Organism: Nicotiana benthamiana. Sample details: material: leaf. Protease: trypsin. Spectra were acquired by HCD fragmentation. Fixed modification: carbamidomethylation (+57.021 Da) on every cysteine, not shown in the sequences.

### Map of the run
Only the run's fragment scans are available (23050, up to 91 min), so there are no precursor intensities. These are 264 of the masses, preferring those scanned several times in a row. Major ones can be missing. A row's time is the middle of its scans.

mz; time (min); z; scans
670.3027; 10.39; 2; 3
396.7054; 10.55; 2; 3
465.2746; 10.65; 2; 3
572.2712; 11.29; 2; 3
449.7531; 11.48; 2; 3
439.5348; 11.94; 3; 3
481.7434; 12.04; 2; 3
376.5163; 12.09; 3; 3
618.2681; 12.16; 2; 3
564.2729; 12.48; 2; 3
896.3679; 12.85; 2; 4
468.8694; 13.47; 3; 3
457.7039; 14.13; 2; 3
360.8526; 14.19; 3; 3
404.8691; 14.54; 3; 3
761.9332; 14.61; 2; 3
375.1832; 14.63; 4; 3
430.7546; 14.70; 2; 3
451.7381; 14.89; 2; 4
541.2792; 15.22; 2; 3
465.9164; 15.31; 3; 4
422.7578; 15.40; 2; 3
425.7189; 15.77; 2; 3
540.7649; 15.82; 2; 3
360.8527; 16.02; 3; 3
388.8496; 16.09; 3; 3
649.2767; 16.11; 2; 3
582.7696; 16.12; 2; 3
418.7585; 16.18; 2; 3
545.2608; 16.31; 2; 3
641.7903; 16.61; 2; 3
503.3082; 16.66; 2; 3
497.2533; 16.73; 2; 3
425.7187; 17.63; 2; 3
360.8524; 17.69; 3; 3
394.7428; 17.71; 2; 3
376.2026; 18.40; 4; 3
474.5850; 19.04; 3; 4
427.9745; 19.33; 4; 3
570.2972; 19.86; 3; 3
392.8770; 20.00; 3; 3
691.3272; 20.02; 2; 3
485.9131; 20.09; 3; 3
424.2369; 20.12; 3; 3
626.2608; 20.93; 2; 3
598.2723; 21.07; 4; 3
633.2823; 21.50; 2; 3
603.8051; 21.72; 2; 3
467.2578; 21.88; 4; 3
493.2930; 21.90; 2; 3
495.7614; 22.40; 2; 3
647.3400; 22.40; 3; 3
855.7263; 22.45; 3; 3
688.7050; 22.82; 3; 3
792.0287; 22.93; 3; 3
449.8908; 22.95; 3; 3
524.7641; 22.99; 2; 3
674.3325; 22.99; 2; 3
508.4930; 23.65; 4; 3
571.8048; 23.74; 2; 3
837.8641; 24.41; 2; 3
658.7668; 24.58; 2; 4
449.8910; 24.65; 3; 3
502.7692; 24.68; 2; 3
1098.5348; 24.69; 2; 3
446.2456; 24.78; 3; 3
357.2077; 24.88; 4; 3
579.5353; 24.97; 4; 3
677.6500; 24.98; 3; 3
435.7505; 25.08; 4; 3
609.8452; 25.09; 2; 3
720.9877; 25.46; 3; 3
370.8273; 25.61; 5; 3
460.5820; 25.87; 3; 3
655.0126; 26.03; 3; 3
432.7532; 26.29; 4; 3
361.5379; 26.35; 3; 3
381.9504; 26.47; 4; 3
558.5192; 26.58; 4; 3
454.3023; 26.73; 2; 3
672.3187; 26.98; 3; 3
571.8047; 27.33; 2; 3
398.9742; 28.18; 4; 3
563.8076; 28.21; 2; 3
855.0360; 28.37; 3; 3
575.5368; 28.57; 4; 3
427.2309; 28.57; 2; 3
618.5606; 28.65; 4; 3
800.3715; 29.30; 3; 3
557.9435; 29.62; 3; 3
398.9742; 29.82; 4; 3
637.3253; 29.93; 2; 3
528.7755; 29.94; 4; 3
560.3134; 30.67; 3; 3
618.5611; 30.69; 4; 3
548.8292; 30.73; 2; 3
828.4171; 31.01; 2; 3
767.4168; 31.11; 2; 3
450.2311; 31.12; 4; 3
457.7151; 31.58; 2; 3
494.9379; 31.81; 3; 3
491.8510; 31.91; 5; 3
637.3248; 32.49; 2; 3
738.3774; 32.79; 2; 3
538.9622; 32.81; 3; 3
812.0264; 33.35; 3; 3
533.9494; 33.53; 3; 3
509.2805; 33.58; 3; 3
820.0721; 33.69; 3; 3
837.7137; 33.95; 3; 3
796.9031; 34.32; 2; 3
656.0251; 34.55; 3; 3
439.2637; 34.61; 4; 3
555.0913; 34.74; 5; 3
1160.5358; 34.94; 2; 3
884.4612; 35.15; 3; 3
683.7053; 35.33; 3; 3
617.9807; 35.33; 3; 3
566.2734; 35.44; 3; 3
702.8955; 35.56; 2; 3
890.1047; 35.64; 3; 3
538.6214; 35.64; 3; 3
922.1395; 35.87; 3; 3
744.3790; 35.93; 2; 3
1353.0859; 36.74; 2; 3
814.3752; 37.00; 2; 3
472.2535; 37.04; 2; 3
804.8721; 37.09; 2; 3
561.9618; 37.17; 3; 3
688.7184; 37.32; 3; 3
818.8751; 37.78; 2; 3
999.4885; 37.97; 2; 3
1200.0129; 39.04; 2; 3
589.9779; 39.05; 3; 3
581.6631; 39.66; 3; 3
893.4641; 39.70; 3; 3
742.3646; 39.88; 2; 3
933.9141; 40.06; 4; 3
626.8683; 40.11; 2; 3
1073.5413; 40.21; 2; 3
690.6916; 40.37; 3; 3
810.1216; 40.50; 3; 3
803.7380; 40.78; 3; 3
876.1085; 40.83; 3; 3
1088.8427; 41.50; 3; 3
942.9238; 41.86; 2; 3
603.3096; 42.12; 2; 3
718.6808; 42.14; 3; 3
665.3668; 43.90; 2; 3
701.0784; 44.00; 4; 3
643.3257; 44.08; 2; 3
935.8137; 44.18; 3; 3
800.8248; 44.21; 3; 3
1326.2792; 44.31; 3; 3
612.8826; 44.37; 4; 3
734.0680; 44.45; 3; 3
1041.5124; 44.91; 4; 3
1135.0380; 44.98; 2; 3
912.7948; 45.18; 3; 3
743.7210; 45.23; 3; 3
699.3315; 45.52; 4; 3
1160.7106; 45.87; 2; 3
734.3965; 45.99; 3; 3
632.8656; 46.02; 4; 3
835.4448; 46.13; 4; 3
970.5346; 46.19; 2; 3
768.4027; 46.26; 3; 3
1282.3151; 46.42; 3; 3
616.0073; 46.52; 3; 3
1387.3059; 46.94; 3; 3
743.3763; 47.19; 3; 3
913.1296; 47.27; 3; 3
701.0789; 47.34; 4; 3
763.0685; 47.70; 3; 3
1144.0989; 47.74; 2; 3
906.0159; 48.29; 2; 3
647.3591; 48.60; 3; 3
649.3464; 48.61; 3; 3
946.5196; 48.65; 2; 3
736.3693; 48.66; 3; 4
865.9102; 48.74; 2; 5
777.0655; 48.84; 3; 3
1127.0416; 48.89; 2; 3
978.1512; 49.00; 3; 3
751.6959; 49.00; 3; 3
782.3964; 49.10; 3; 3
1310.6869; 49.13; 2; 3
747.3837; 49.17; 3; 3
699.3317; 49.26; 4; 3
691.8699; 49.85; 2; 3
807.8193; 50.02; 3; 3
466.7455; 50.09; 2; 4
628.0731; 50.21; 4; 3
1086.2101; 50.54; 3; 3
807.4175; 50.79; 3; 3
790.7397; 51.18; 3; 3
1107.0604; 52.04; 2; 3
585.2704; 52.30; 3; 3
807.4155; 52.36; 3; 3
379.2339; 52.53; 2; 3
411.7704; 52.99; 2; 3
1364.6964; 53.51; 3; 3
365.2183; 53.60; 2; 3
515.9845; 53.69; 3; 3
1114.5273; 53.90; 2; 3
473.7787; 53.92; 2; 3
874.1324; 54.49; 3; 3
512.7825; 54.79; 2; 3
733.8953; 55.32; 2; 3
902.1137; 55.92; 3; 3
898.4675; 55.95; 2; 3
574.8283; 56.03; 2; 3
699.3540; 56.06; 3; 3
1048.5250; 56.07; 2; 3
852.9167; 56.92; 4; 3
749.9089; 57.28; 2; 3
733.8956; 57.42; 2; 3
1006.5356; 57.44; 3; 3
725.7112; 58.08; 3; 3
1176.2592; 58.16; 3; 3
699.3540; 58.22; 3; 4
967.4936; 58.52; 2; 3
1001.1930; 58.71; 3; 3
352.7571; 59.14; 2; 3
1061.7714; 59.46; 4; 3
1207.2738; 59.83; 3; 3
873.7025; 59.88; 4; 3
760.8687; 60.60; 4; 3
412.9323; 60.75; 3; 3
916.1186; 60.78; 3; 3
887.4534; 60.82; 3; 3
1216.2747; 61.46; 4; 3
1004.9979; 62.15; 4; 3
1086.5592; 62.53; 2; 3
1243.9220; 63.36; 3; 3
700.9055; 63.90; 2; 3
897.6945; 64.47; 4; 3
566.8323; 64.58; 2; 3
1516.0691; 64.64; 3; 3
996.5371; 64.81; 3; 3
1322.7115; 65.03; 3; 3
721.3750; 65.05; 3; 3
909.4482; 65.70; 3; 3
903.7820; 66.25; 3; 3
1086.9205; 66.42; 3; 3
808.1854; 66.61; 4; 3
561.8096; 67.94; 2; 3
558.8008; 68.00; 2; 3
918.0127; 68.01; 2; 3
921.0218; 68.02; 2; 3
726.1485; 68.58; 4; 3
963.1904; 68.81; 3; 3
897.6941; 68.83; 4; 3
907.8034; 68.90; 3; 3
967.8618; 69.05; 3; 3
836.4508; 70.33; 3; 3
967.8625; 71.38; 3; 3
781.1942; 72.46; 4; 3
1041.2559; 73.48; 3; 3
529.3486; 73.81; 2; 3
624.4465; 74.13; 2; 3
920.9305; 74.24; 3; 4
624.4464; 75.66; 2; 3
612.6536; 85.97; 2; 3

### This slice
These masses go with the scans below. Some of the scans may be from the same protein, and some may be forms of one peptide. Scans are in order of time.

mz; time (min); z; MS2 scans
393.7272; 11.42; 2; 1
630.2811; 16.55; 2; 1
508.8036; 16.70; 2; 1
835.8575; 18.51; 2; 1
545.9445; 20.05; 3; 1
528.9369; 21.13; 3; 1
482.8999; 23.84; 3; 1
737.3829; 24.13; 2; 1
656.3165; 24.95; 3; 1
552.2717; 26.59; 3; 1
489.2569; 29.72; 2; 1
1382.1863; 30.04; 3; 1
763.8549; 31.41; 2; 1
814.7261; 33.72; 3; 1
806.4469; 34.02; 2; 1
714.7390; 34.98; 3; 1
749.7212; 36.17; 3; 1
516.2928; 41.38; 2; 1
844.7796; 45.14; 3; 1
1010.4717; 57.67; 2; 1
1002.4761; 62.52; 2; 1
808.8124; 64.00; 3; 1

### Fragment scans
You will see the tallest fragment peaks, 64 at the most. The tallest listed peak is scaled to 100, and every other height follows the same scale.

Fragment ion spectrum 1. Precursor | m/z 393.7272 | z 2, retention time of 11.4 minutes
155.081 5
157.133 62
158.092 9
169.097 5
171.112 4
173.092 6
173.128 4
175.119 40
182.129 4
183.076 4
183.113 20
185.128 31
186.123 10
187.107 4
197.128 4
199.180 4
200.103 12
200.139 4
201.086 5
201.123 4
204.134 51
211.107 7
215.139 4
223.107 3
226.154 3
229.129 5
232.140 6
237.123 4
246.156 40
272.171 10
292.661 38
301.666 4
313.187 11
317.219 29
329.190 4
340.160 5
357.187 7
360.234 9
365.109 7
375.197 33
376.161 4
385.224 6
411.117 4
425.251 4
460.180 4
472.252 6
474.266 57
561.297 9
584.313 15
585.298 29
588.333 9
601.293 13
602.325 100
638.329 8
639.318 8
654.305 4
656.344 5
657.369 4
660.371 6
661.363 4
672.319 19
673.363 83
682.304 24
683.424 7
Top candidate: LAQVEAR (secure)
From: Argonaute 1a (AGO1A, A0A7M1C899, Nicotiana benthamiana)
Annotation:
mz,ion
175.119,y1
246.156,y2
375.197,y3
474.266,y4
602.325,y5
301.666,y5²⁺
673.363,y6
185.128,b2
313.187,b3
158.092,y1-NH3
229.129,y2-NH3
357.187,y3-H2O
584.313,y5-H2O
585.298,y5-NH3
292.661,y5-H2O²⁺
157.133,a2
173.092,int EA-CO
183.076,int EA-H2O
200.103,int AQ
201.086,int EA

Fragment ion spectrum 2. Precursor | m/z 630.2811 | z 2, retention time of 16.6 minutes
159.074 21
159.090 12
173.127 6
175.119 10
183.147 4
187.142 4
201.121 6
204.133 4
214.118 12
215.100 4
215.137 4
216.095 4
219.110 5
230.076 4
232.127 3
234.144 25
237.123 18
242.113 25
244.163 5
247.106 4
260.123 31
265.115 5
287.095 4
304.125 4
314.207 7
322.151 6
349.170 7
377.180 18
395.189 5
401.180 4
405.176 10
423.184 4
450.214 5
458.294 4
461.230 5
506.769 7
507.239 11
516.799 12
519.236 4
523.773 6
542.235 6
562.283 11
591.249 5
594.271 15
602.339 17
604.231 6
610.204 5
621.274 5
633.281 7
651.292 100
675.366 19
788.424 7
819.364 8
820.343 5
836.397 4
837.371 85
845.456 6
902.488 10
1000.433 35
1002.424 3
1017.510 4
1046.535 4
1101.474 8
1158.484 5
Top candidate: TGTYWGSGTDSK (secure)
From: Lipoxygenase homology domain-containing protein 1-like (LOC104216231, A0A1U7VQC1, Nicotiana sylvestris)
Annotation:
mz,ion
234.144,y2
349.170,y3
450.214,y4
507.239,y5
594.271,y6
651.292,y7
837.371,y8
1000.433,y9
1101.474,y10
159.074,b2
260.123,b3
423.184,b4
633.281,y7-H2O
819.364,y8-H2O
820.343,y8-NH3
542.235,y10-H2O²⁺
242.113,b3-H2O
405.176,b4-H2O
591.249,b5-H2O
232.127,a3
395.189,a4
621.274,prec-H2O²⁺
237.123,int TY-CO
247.106,int TY-H2O
265.115,int TY
159.090,W immonium

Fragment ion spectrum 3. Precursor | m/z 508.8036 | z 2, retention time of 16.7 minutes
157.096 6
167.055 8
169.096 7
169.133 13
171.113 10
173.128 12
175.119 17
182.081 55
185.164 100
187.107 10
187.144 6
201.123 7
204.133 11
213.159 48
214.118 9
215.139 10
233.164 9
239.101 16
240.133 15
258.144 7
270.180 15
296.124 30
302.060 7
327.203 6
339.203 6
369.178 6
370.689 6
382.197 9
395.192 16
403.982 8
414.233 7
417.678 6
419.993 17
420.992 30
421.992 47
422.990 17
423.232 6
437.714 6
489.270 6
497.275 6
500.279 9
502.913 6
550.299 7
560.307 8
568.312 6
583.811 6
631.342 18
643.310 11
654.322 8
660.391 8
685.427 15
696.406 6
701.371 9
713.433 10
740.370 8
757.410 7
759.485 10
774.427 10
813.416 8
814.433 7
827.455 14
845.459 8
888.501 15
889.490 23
Top candidate: KEVAELSLK (probable)
From: 14-3-3 protein 9 (LOC104242376, A0A1U7Y1B7, Nicotiana sylvestris)
Annotation:
mz,ion
660.391,y6
888.501,y8
258.144,b2
757.410,b7
240.133,b2-H2O
339.203,b3-H2O
740.370,b7-NH3
370.689,b7-NH3²⁺

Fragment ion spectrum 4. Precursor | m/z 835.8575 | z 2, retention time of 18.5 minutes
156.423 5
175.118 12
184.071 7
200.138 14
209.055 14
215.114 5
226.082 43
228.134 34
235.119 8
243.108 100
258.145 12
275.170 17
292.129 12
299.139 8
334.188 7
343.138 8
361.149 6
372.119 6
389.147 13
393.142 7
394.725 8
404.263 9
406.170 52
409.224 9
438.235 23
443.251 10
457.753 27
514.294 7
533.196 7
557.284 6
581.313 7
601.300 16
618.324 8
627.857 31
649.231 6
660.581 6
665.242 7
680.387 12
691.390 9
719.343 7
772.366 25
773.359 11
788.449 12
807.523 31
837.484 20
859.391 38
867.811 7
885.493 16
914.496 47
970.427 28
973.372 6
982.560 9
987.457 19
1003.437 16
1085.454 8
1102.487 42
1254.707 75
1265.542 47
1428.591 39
Top candidate: NQYYDQSGNYYQK (secure)
From: Uncharacterized protein LOC104211710 (LOC104211710, A0A1U7VBA2, Nicotiana sylvestris)
Annotation:
mz,ion
275.170,y2
438.235,y3
601.300,y4
772.366,y6
859.391,y7
987.457,y8
1102.487,y9
1265.542,y10
1428.591,y11
243.108,b2
406.170,b3
258.145,y2-NH3
970.427,y8-NH3
1085.454,y9-NH3
226.082,b2-NH3
389.147,b3-NH3
215.114,a2
292.129,int QY

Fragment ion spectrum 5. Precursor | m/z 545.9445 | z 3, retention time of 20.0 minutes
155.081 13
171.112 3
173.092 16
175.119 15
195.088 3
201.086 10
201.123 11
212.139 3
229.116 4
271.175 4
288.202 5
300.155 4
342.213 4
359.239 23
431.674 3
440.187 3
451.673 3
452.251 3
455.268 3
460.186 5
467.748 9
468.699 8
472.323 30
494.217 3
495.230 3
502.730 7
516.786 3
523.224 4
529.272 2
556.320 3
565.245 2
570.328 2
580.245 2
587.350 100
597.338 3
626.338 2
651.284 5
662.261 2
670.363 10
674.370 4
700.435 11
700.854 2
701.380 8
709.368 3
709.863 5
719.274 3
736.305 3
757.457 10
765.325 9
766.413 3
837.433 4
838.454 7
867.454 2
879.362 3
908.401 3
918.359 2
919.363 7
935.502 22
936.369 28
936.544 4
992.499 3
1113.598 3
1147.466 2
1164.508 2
Top candidate: AEQGHGANNGIDIAIR (secure)
From: Ascorbate peroxidase (APX, Q42941, Nicotiana tabacum)
Annotation:
mz,ion
175.119,y1
288.202,y2
359.239,y3
472.323,y4
587.350,y5
700.435,y6
757.457,y7
1113.598,y11
201.086,b2
523.224,b5
580.245,b6
651.284,b7
765.325,b8
879.362,b9
440.187,b9²⁺
468.699,b10²⁺
1164.508,b12
271.175,y2-NH3
342.213,y3-NH3
570.328,y5-NH3
709.368,y14-H2O²⁺
709.863,y14-NH3²⁺
431.674,b9-NH3²⁺
919.363,b10-NH3
460.186,b10-NH3²⁺
1147.466,b12-NH3
173.092,a2
495.230,a5
171.112,int GI
195.088,int GH
201.123,int ID-CO
229.116,int ID
300.155,int DIA

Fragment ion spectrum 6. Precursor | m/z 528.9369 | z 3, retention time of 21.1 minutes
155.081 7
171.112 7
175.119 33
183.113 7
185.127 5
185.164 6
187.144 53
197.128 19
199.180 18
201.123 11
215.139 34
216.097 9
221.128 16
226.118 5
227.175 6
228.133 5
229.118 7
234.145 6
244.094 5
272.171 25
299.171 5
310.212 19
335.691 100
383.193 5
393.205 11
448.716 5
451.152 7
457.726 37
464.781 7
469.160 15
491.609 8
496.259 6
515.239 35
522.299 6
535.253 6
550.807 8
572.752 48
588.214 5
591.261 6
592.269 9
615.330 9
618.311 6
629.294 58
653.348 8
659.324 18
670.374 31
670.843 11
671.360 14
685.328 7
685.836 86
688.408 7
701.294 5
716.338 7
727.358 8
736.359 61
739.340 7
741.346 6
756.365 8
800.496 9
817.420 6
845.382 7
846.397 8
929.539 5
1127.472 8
Top candidate: ITLIDDEDGPGGARR (secure)
From: a variant or close relative of Argonaute 1a (AGO1A, A0A7M1C899, Nicotiana benthamiana)
Annotation:
mz,ion
175.119,y1
670.374,y7
335.691,y7²⁺
393.205,y8²⁺
457.726,y9²⁺
515.239,y10²⁺
572.752,y11²⁺
629.294,y12²⁺
685.836,y13²⁺
736.359,y14²⁺
215.139,b2
671.360,b6
448.716,y9-H2O²⁺
1127.472,y11-NH3
727.358,y14-H2O²⁺
197.128,b2-H2O
310.212,b3-H2O
653.348,b6-H2O
187.144,a2
155.081,int GP
199.180,int LI-CO
201.123,int ID-CO
227.175,int LI
229.118,int ID

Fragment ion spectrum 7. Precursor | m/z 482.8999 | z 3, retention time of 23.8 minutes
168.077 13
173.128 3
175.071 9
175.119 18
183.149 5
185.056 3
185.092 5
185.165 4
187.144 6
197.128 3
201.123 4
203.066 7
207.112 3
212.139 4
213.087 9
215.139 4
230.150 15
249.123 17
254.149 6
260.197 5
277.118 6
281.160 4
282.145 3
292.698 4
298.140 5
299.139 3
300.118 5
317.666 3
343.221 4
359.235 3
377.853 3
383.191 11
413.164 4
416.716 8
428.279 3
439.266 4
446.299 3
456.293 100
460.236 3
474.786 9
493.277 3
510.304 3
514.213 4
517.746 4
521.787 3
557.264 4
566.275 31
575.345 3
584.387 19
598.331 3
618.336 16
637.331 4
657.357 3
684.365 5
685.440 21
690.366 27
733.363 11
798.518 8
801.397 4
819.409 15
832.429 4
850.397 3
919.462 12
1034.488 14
Top candidate: DSLPDSVDWREK (secure)
From: Actinidain (A0A1S5WM37, Nicotiana benthamiana)
Annotation:
mz,ion
618.336,y4
733.363,y5
832.429,y6
416.716,y6²⁺
919.462,y7
460.236,y7²⁺
1034.488,y8
517.746,y8²⁺
566.275,y9²⁺
377.853,y9³⁺
203.066,b2
557.264,y9-H2O²⁺
185.056,b2-H2O
298.140,b3-H2O
175.071,a2
300.118,int PDS
514.213,int PDSVD

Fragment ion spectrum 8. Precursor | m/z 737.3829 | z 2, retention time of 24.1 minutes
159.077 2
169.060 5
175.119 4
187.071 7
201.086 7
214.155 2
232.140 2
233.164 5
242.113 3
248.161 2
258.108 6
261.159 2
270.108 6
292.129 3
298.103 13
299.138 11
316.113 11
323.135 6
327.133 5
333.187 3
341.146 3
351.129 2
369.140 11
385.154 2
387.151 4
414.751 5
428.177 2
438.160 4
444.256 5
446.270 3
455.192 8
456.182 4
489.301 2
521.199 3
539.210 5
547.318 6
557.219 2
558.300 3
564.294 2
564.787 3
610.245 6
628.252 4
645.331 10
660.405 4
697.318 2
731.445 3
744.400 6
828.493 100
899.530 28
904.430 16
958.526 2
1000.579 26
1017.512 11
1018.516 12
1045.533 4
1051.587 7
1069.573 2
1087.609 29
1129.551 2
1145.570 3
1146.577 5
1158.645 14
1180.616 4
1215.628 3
Top candidate: EGEASTAPALTLTGR (secure)
From: Photosystem I reaction center subunit XI, chloroplastic (LOC104221829, A0A1U7WAK9, Nicotiana sylvestris)
Annotation:
mz,ion
175.119,y1
232.140,y2
333.187,y3
446.270,y4
547.318,y5
660.405,y6
731.445,y7
828.493,y8
414.751,y8²⁺
899.530,y9
1000.579,y10
1087.609,y11
1158.645,y12
187.071,b2
316.113,b3
387.151,b4
169.060,b2-H2O
298.103,b3-H2O
369.140,b4-H2O
557.219,b6-H2O
628.252,b7-H2O
159.077,a2
201.086,int EA
258.108,int GEA
Probable co-eluting peptide: YYQVCVTNPTAR, charge 2, m/z 736.35; its peaks: b2 327.133, y4 444.256, b3 455.192, y5 558.300, y9 1017.512, y10 1145.570

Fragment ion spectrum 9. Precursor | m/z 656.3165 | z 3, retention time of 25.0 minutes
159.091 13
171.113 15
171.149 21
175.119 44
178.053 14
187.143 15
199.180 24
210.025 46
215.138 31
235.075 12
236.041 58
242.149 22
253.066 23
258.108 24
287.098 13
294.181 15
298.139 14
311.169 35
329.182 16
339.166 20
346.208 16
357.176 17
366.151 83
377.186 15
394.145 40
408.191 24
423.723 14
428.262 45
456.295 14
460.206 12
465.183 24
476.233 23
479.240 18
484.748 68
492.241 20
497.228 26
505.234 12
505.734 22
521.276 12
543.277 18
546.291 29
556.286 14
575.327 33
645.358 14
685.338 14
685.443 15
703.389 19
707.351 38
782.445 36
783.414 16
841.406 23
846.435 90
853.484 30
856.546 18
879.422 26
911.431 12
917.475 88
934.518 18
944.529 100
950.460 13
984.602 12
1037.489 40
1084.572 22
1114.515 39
Top candidate: EGAVVSASDISASM(ox)VAEAQK at M+1 (probable)
From: Magnesium protoporphyrin IX methyltransferase, chloroplastic (LOC104223503, A0A1U7WG90, Nicotiana sylvestris)
Annotation:
mz,ion
346.208,y3
546.291,y5
645.358,y6
879.422,y8
950.460,y9
1037.489,y10
258.108,b3
357.176,b4
543.277,b6
329.182,y3-NH3
339.166,b4-H2O

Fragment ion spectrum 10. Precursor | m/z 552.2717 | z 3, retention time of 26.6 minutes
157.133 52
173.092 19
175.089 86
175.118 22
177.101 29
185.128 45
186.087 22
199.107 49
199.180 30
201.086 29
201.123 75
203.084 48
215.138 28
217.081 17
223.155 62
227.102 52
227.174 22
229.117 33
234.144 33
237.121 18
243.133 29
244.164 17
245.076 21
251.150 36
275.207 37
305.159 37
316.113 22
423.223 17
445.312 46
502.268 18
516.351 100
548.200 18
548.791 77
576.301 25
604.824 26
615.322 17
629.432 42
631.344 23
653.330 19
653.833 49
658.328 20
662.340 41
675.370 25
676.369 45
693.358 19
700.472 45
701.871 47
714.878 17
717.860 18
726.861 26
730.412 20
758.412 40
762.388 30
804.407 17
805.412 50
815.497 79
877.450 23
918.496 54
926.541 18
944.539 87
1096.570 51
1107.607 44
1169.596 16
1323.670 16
Top candidate: no peptide assigned

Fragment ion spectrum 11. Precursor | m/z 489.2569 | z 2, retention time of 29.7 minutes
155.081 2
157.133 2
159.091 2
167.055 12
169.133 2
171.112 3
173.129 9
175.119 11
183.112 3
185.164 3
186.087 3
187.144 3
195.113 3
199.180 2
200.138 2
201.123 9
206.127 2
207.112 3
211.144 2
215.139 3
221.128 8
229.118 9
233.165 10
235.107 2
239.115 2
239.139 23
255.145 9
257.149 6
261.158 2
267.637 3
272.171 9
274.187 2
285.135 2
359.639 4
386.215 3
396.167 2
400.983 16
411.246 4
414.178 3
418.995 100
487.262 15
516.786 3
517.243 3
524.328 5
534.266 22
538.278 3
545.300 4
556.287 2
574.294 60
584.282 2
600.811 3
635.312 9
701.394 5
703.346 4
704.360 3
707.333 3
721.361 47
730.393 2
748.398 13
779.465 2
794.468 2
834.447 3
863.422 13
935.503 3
Top candidate: (ac)-TLFSTNPR (secure)
From: Carbonic anhydrase (LOC104249330, A0A1U7YZ98, Nicotiana sylvestris)
Annotation:
mz,ion
175.119,y1
272.171,y2
386.215,y3
487.262,y4
574.294,y5
721.361,y6
834.447,y7
257.149,b2
255.145,y2-NH3
556.287,y5-H2O
703.346,y6-H2O
239.139,b2-H2O

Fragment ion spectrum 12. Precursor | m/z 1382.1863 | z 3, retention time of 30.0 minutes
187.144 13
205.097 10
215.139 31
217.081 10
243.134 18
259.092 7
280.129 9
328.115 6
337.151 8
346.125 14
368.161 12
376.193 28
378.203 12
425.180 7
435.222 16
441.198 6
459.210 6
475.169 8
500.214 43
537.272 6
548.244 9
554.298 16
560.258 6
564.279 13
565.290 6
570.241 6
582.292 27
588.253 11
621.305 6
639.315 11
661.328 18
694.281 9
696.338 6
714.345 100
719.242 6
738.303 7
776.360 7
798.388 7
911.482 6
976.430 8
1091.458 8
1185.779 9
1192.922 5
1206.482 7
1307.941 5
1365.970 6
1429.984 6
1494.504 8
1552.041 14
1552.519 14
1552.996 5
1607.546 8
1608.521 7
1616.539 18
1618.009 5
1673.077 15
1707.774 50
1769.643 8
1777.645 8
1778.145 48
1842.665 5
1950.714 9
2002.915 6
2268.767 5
Top candidate: IESEEPIIEDEEDDDDEDDDDDKDDDDAEDLGDGSGR at M+3 (probable)
From: Nascent polypeptide-associated complex subunit alpha-like protein (LOC104249460, A0A1U7YQF1, Nicotiana sylvestris)
Annotation:
mz,ion
376.193,y4
548.244,y6
661.328,y7
776.360,y8
976.430,y10
1091.458,y11
1206.482,y12
1777.645,y32²⁺
243.134,b2
459.210,b4
588.253,b5
798.388,b7
911.482,b8
1607.546,y29-NH3²⁺
441.198,b4-H2O
570.241,b5-H2O
215.139,a2
560.258,a5
328.115,int ESE-H2O
346.125,int ESE
475.169,int ESEE
1778.145,y32²⁺ isotope

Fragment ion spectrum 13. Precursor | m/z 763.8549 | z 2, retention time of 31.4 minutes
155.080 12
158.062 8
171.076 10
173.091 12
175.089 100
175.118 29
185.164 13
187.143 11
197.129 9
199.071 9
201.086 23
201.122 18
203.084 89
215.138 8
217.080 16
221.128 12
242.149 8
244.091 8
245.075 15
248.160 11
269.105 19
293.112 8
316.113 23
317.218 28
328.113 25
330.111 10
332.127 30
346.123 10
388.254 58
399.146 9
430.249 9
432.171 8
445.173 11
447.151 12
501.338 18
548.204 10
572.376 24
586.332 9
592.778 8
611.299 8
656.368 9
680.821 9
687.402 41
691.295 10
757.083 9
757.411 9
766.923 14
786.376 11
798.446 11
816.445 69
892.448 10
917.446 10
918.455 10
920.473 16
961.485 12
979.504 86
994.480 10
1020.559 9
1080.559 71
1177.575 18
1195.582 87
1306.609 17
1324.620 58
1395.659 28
Top candidate: unknown

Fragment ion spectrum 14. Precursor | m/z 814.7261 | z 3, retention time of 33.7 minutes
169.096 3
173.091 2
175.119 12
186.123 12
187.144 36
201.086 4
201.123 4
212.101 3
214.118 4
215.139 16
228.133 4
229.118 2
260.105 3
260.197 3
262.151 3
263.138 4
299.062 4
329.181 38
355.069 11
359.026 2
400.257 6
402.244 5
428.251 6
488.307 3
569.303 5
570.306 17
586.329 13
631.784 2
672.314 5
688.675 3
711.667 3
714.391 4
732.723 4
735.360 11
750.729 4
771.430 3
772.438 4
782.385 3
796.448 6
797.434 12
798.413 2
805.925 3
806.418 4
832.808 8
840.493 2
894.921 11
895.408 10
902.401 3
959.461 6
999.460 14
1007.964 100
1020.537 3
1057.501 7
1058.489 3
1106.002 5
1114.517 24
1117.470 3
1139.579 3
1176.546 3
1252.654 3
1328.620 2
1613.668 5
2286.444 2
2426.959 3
Top candidate: TINVPEGFDYELYNRNDINR (probable)
From: UDP-arabinopyranose mutase (LOC107823086, A0A1S4CVB2, Nicotiana tabacum)
Annotation:
mz,ion
175.119,y1
402.244,y3
735.360,y11²⁺
894.921,y14²⁺
1007.964,y16²⁺
1057.501,y17²⁺
1114.517,y18²⁺
215.139,b2
329.181,b3
428.251,b4
999.460,y16-NH3²⁺
1106.002,y18-NH3²⁺
187.144,a2
400.257,a4
186.123,int NV-CO
201.123,int DI-CO
214.118,int NV
228.133,int IN
229.118,int DI

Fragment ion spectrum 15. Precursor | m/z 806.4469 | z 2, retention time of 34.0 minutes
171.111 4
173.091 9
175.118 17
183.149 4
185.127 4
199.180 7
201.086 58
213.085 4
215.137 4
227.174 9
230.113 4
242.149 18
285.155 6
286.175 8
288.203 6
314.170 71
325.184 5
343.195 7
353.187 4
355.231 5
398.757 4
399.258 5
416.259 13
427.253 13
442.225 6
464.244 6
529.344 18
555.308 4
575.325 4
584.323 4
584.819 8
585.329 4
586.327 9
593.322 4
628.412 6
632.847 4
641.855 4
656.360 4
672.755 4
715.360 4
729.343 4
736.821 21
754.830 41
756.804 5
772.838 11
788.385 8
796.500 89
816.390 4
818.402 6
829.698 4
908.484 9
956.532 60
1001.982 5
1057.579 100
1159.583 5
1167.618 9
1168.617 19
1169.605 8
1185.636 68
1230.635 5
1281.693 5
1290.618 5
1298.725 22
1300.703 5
Top candidate: AEILQTCPAVLQLR (secure)
From: Osmotin-like protein (LOC104246503, A0A1U7YF81, Nicotiana sylvestris)
Annotation:
mz,ion
175.118,y1
288.203,y2
416.259,y3
529.344,y4
628.412,y5
796.500,y7
398.757,y7²⁺
956.532,y8
1057.579,y9
1185.636,y10
593.322,y10²⁺
1298.725,y11
201.086,b2
314.170,b3
427.253,b4
555.308,b5
656.360,b6
816.390,b7
1167.618,y10-H2O
1168.617,y10-NH3
1281.693,y11-NH3
173.091,a2
286.175,a3
399.258,a4
171.111,int AV
199.180,int IL-CO
227.174,int IL
230.113,int QT
242.149,int LQ
325.184,int LQT-H2O
343.195,int LQT
355.231,int ILQ

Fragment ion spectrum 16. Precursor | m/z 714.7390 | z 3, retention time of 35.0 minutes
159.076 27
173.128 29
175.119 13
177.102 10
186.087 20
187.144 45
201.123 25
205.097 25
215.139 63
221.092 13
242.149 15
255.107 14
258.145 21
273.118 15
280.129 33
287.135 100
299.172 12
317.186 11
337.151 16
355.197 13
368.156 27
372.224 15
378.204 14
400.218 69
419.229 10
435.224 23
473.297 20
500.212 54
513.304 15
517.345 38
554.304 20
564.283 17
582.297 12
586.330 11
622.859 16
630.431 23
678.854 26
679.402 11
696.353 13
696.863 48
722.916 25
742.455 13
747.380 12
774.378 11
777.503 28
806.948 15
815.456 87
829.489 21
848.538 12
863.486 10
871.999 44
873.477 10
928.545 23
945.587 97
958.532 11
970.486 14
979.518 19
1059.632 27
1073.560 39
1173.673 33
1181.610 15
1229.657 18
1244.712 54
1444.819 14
Top candidate: SAQLIGQSIANNPAFITLRK (secure)
From: Prohibitin (Q45Q23, Nicotiana benthamiana)
Annotation:
mz,ion
517.345,y4
630.431,y5
777.503,y6
848.538,y7
945.587,y8
473.297,y8²⁺
1059.632,y9
1173.673,y10
1244.712,y11
622.859,y11²⁺
679.402,y12²⁺
1444.819,y13
722.916,y13²⁺
815.456,y15²⁺
871.999,y16²⁺
928.545,y17²⁺
159.076,b2
287.135,b3
400.218,b4
513.304,b5
806.948,y15-NH3²⁺
863.486,y16-NH3²⁺
372.224,a4
173.128,int SI-CO
186.087,int GQ
187.144,int IT-CO
201.123,int SI
215.139,int IT
242.149,int QL
255.107,int GQS-H2O
273.118,int GQS
299.172,int IGQ

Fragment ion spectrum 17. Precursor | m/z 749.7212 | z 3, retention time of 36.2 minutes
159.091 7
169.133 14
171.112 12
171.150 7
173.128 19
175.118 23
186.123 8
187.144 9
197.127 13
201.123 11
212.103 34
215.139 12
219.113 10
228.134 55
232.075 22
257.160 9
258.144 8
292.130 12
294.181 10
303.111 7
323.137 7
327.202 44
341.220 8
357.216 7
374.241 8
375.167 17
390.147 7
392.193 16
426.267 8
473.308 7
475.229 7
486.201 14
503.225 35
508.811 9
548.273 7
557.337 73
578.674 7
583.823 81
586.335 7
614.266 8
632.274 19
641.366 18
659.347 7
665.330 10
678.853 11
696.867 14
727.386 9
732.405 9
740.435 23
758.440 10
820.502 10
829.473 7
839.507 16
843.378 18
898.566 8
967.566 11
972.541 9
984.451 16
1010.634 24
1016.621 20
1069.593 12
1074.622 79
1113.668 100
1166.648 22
Top candidate: ACASLEPNYQPPVTFVVVQK (secure)
From: Argonaute 1a (AGO1A, A0A7M1C899, Nicotiana benthamiana)
Annotation:
mz,ion
374.241,y3
473.308,y4
820.502,y7
1016.621,y9
508.811,y9²⁺
1113.668,y10
557.337,y10²⁺
232.075,b2
303.111,b3
390.147,b4
503.225,b5
632.274,b6
843.378,b8
257.160,y2-H2O
258.144,y2-NH3
357.216,y3-NH3
614.266,b6-H2O
294.181,int PPV
327.202,int VVQ
375.167,int PNY
641.366,int PPVTFV

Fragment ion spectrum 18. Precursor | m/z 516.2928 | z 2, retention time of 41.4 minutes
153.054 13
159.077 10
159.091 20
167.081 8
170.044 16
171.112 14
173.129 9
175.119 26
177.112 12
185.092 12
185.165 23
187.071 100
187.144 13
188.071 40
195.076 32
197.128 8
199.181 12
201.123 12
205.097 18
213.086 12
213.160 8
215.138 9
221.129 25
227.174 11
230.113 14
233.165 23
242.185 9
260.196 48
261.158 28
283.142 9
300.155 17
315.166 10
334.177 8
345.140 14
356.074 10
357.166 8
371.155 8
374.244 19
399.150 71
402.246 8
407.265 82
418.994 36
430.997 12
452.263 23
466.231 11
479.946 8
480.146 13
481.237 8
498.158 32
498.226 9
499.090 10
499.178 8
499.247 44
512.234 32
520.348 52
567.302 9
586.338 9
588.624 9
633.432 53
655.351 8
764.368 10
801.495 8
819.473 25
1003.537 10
Top candidate: (pyro)-QTGELIFLK (secure)
From: HMG-Y-related protein A (LOC104244650, A0A1U7YGQ8, Nicotiana sylvestris)
Annotation:
mz,ion
260.196,y2
407.265,y3
520.348,y4
633.432,y5
213.086,b2
399.150,b4
512.234,b5
242.185,y2-H2O
452.263,y8-NH3²⁺
195.076,b2-H2O
185.092,a2
371.155,a4
300.155,int GEL
374.244,int LIF

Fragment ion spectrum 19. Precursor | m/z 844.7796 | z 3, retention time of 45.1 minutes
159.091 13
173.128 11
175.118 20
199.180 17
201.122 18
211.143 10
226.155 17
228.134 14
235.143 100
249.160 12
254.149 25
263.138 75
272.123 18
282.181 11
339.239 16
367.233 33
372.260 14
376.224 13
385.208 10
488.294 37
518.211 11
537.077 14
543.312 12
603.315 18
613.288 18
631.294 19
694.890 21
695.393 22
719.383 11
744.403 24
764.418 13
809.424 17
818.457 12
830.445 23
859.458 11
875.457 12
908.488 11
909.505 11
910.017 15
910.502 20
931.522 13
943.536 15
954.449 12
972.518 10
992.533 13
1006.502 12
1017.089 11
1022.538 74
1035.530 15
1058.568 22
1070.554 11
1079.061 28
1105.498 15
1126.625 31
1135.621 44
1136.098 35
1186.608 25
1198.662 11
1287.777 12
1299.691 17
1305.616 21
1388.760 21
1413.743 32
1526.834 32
Top candidate: VYLSSDDLLLNLQDLNLDGAGKR (secure)
From: Prohibitin (Q45Q23, Nicotiana benthamiana)
Annotation:
mz,ion
175.118,y1
488.294,y5
603.315,y6
830.445,y8
943.536,y9
1058.568,y10
1186.608,y11
1299.691,y12
1413.743,y13
1526.834,y14
1035.530,y19²⁺
1079.061,y20²⁺
1135.621,y21²⁺
263.138,b2
376.224,b3
1006.502,b9
1070.554,y20-NH3²⁺
235.143,a2
173.128,int LS-CO
201.122,int LS
228.134,int LN

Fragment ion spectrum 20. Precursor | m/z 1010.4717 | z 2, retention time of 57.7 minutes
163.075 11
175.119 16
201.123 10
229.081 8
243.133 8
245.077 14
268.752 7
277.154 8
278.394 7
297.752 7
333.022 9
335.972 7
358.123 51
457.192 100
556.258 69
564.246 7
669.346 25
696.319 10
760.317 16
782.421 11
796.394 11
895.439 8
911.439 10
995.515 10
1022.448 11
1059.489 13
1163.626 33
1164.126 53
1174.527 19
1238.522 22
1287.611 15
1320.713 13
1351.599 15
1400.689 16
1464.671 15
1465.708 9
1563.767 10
Top candidate: (ac)-ADEVVLLDTYVSM(ox)FGM(ox)R (secure)
From: Glutathione S-transferase (GSTU4, F8UV60, Nicotiana benthamiana)
Annotation:
mz,ion
175.119,y1
760.317,y6
1022.448,y8
1238.522,y10
1351.599,y11
1464.671,y12
1563.767,y13
229.081,b2
358.123,b3
457.192,b4
556.258,b5
669.346,b6
782.421,b7
1059.489,y9-CH4SO
1400.689,y12-CH4SO
245.077,int DE

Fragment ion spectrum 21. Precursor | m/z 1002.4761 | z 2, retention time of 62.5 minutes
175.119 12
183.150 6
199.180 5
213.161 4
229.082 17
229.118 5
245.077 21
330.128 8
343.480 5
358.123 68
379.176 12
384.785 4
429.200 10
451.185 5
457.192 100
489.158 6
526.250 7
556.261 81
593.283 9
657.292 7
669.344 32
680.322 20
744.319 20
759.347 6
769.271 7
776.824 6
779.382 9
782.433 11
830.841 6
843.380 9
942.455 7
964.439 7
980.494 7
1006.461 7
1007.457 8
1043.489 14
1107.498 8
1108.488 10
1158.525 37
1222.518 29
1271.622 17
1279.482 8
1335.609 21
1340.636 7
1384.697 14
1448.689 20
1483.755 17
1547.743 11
Compared with scan 20, this peptide measures about 15.99 Da lighter. Shared peaks include that scan's b2, b3, b4, b5, b6, b7 and y1. Shifted by that mass: scan 20's y6 to 744.319, y8 to 1006.461, y10 to 1222.518, y11 to 1335.609, y12 to 1448.689.
Top candidate: (ac)-ADEVVLLDTYVSMFGM(ox)R (secure)
From: Glutathione S-transferase (GSTU4, F8UV60, Nicotiana benthamiana)
Annotation:
mz,ion
175.119,y1
379.176,y3
526.250,y4
657.292,y5
744.319,y6
843.380,y7
1006.461,y8
1107.498,y9
1222.518,y10
1335.609,y11
1448.689,y12
1547.743,y13
229.082,b2
358.123,b3
457.192,b4
556.261,b5
669.344,b6
782.433,b7
593.283,y5-CH4SO
680.322,y6-CH4SO
779.382,y7-CH4SO
942.455,y8-CH4SO
1158.525,y10-CH4SO
1384.697,y12-CH4SO
1483.755,y13-CH4SO
980.494,b9-H2O
330.128,a3
429.200,a4
213.161,int VL
229.118,int EV
245.077,int DE
1007.457,y8 isotope

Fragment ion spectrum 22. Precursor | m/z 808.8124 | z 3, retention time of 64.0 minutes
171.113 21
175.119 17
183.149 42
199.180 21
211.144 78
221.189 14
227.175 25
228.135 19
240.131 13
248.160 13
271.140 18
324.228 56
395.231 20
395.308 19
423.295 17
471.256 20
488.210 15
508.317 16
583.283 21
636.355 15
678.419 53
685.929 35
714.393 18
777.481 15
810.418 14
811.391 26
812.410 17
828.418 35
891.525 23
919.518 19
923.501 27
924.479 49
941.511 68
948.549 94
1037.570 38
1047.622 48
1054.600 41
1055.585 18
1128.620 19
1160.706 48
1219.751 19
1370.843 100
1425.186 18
Top candidate: TGNNTILNLIPLLVGNVGLIFTK (secure)
From: 60S acidic ribosomal protein P0 (LOC104238905, A0A1U7XYU9, Nicotiana sylvestris)
Annotation:
mz,ion
248.160,y2
395.231,y3
508.317,y4
678.419,y6
777.481,y7
891.525,y8
948.549,y9
1047.622,y10
1160.706,y11
1370.843,y13
685.929,y13²⁺
488.210,b5
828.418,b8
941.511,b9
1054.600,b10
583.283,b6-H2O
810.418,b8-H2O
811.391,b8-NH3
923.501,b9-H2O
924.479,b9-NH3
1037.570,b10-NH3
171.113,int GL
183.149,int IP-CO
199.180,int IL-CO
211.144,int IP
227.175,int IL
228.135,int LN
271.140,int VGN
324.228,int LIP
423.295,int PLLV

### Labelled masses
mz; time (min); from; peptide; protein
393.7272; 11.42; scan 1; LAQVEAR; AGO1A
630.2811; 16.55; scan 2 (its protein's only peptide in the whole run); TGTYWGSGTDSK; Lipoxygenase homology domain-containing protein 1-like (A0A1U7VQC1) (rests on one peptide)
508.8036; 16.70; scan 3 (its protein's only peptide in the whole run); KEVAELSLK; 14-3-3 protein 9 (A0A1U7Y1B7) (rests on one peptide)
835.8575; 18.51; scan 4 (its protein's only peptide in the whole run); NQYYDQSGNYYQK; Uncharacterized protein LOC104211710 (A0A1U7VBA2) (rests on one peptide)
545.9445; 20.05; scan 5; AEQGHGANNGIDIAIR; APX
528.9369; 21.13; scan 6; ITLIDDEDGPGGARR; a variant or close relative of AGO1A
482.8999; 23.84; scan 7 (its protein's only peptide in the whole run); DSLPDSVDWREK; Actinidain (A0A1S5WM37) (rests on one peptide)
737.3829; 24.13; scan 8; EGEASTAPALTLTGR; Photosystem I reaction center subunit XI, chloroplastic (A0A1U7WAK9)
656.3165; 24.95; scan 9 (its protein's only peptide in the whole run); EGAVVSASDISASM(ox)VAEAQK at M+1; Magnesium protoporphyrin IX methyltransferase, chloroplastic (A0A1U7WG90) (rests on one peptide)
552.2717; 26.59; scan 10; no label; -
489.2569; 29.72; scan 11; (ac)-TLFSTNPR; Carbonic anhydrase (A0A1U7YZ98)
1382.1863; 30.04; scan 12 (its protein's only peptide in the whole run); IESEEPIIEDEEDDDDEDDDDDKDDDDAEDLGDGSGR at M+3; Nascent polypeptide-associated complex subunit alpha-like protein (A0A1U7YQF1) (rests on one peptide)
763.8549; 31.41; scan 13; no label; -
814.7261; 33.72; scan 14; TINVPEGFDYELYNRNDINR; UDP-arabinopyranose mutase (A0A1S4CVB2)
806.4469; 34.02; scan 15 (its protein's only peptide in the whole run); AEILQTCPAVLQLR; Osmotin-like protein (A0A1U7YF81) (rests on one peptide)
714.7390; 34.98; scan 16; SAQLIGQSIANNPAFITLRK; Prohibitin (Q45Q23)
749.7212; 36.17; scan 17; ACASLEPNYQPPVTFVVVQK; AGO1A
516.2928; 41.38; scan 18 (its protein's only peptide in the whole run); (pyro)-QTGELIFLK; HMG-Y-related protein A (A0A1U7YGQ8) (rests on one peptide)
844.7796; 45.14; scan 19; VYLSSDDLLLNLQDLNLDGAGKR; Prohibitin (Q45Q23)
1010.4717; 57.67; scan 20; (ac)-ADEVVLLDTYVSM(ox)FGM(ox)R; GSTU4
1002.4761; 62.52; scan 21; (ac)-ADEVVLLDTYVSMFGM(ox)R; GSTU4
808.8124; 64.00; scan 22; TGNNTILNLIPLLVGNVGLIFTK; 60S acidic ribosomal protein P0 (A0A1U7XYU9)

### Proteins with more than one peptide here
- Scans 1, 6 and 17: 3 peptides of Argonaute 1a (AGO1A, A0A7M1C899, Nicotiana benthamiana) or of its close relatives.
- Scans 16 and 19: 2 peptides of Prohibitin (Q45Q23, Nicotiana benthamiana). These scans cover residues 231-250 and 268-290 of its 290 residues.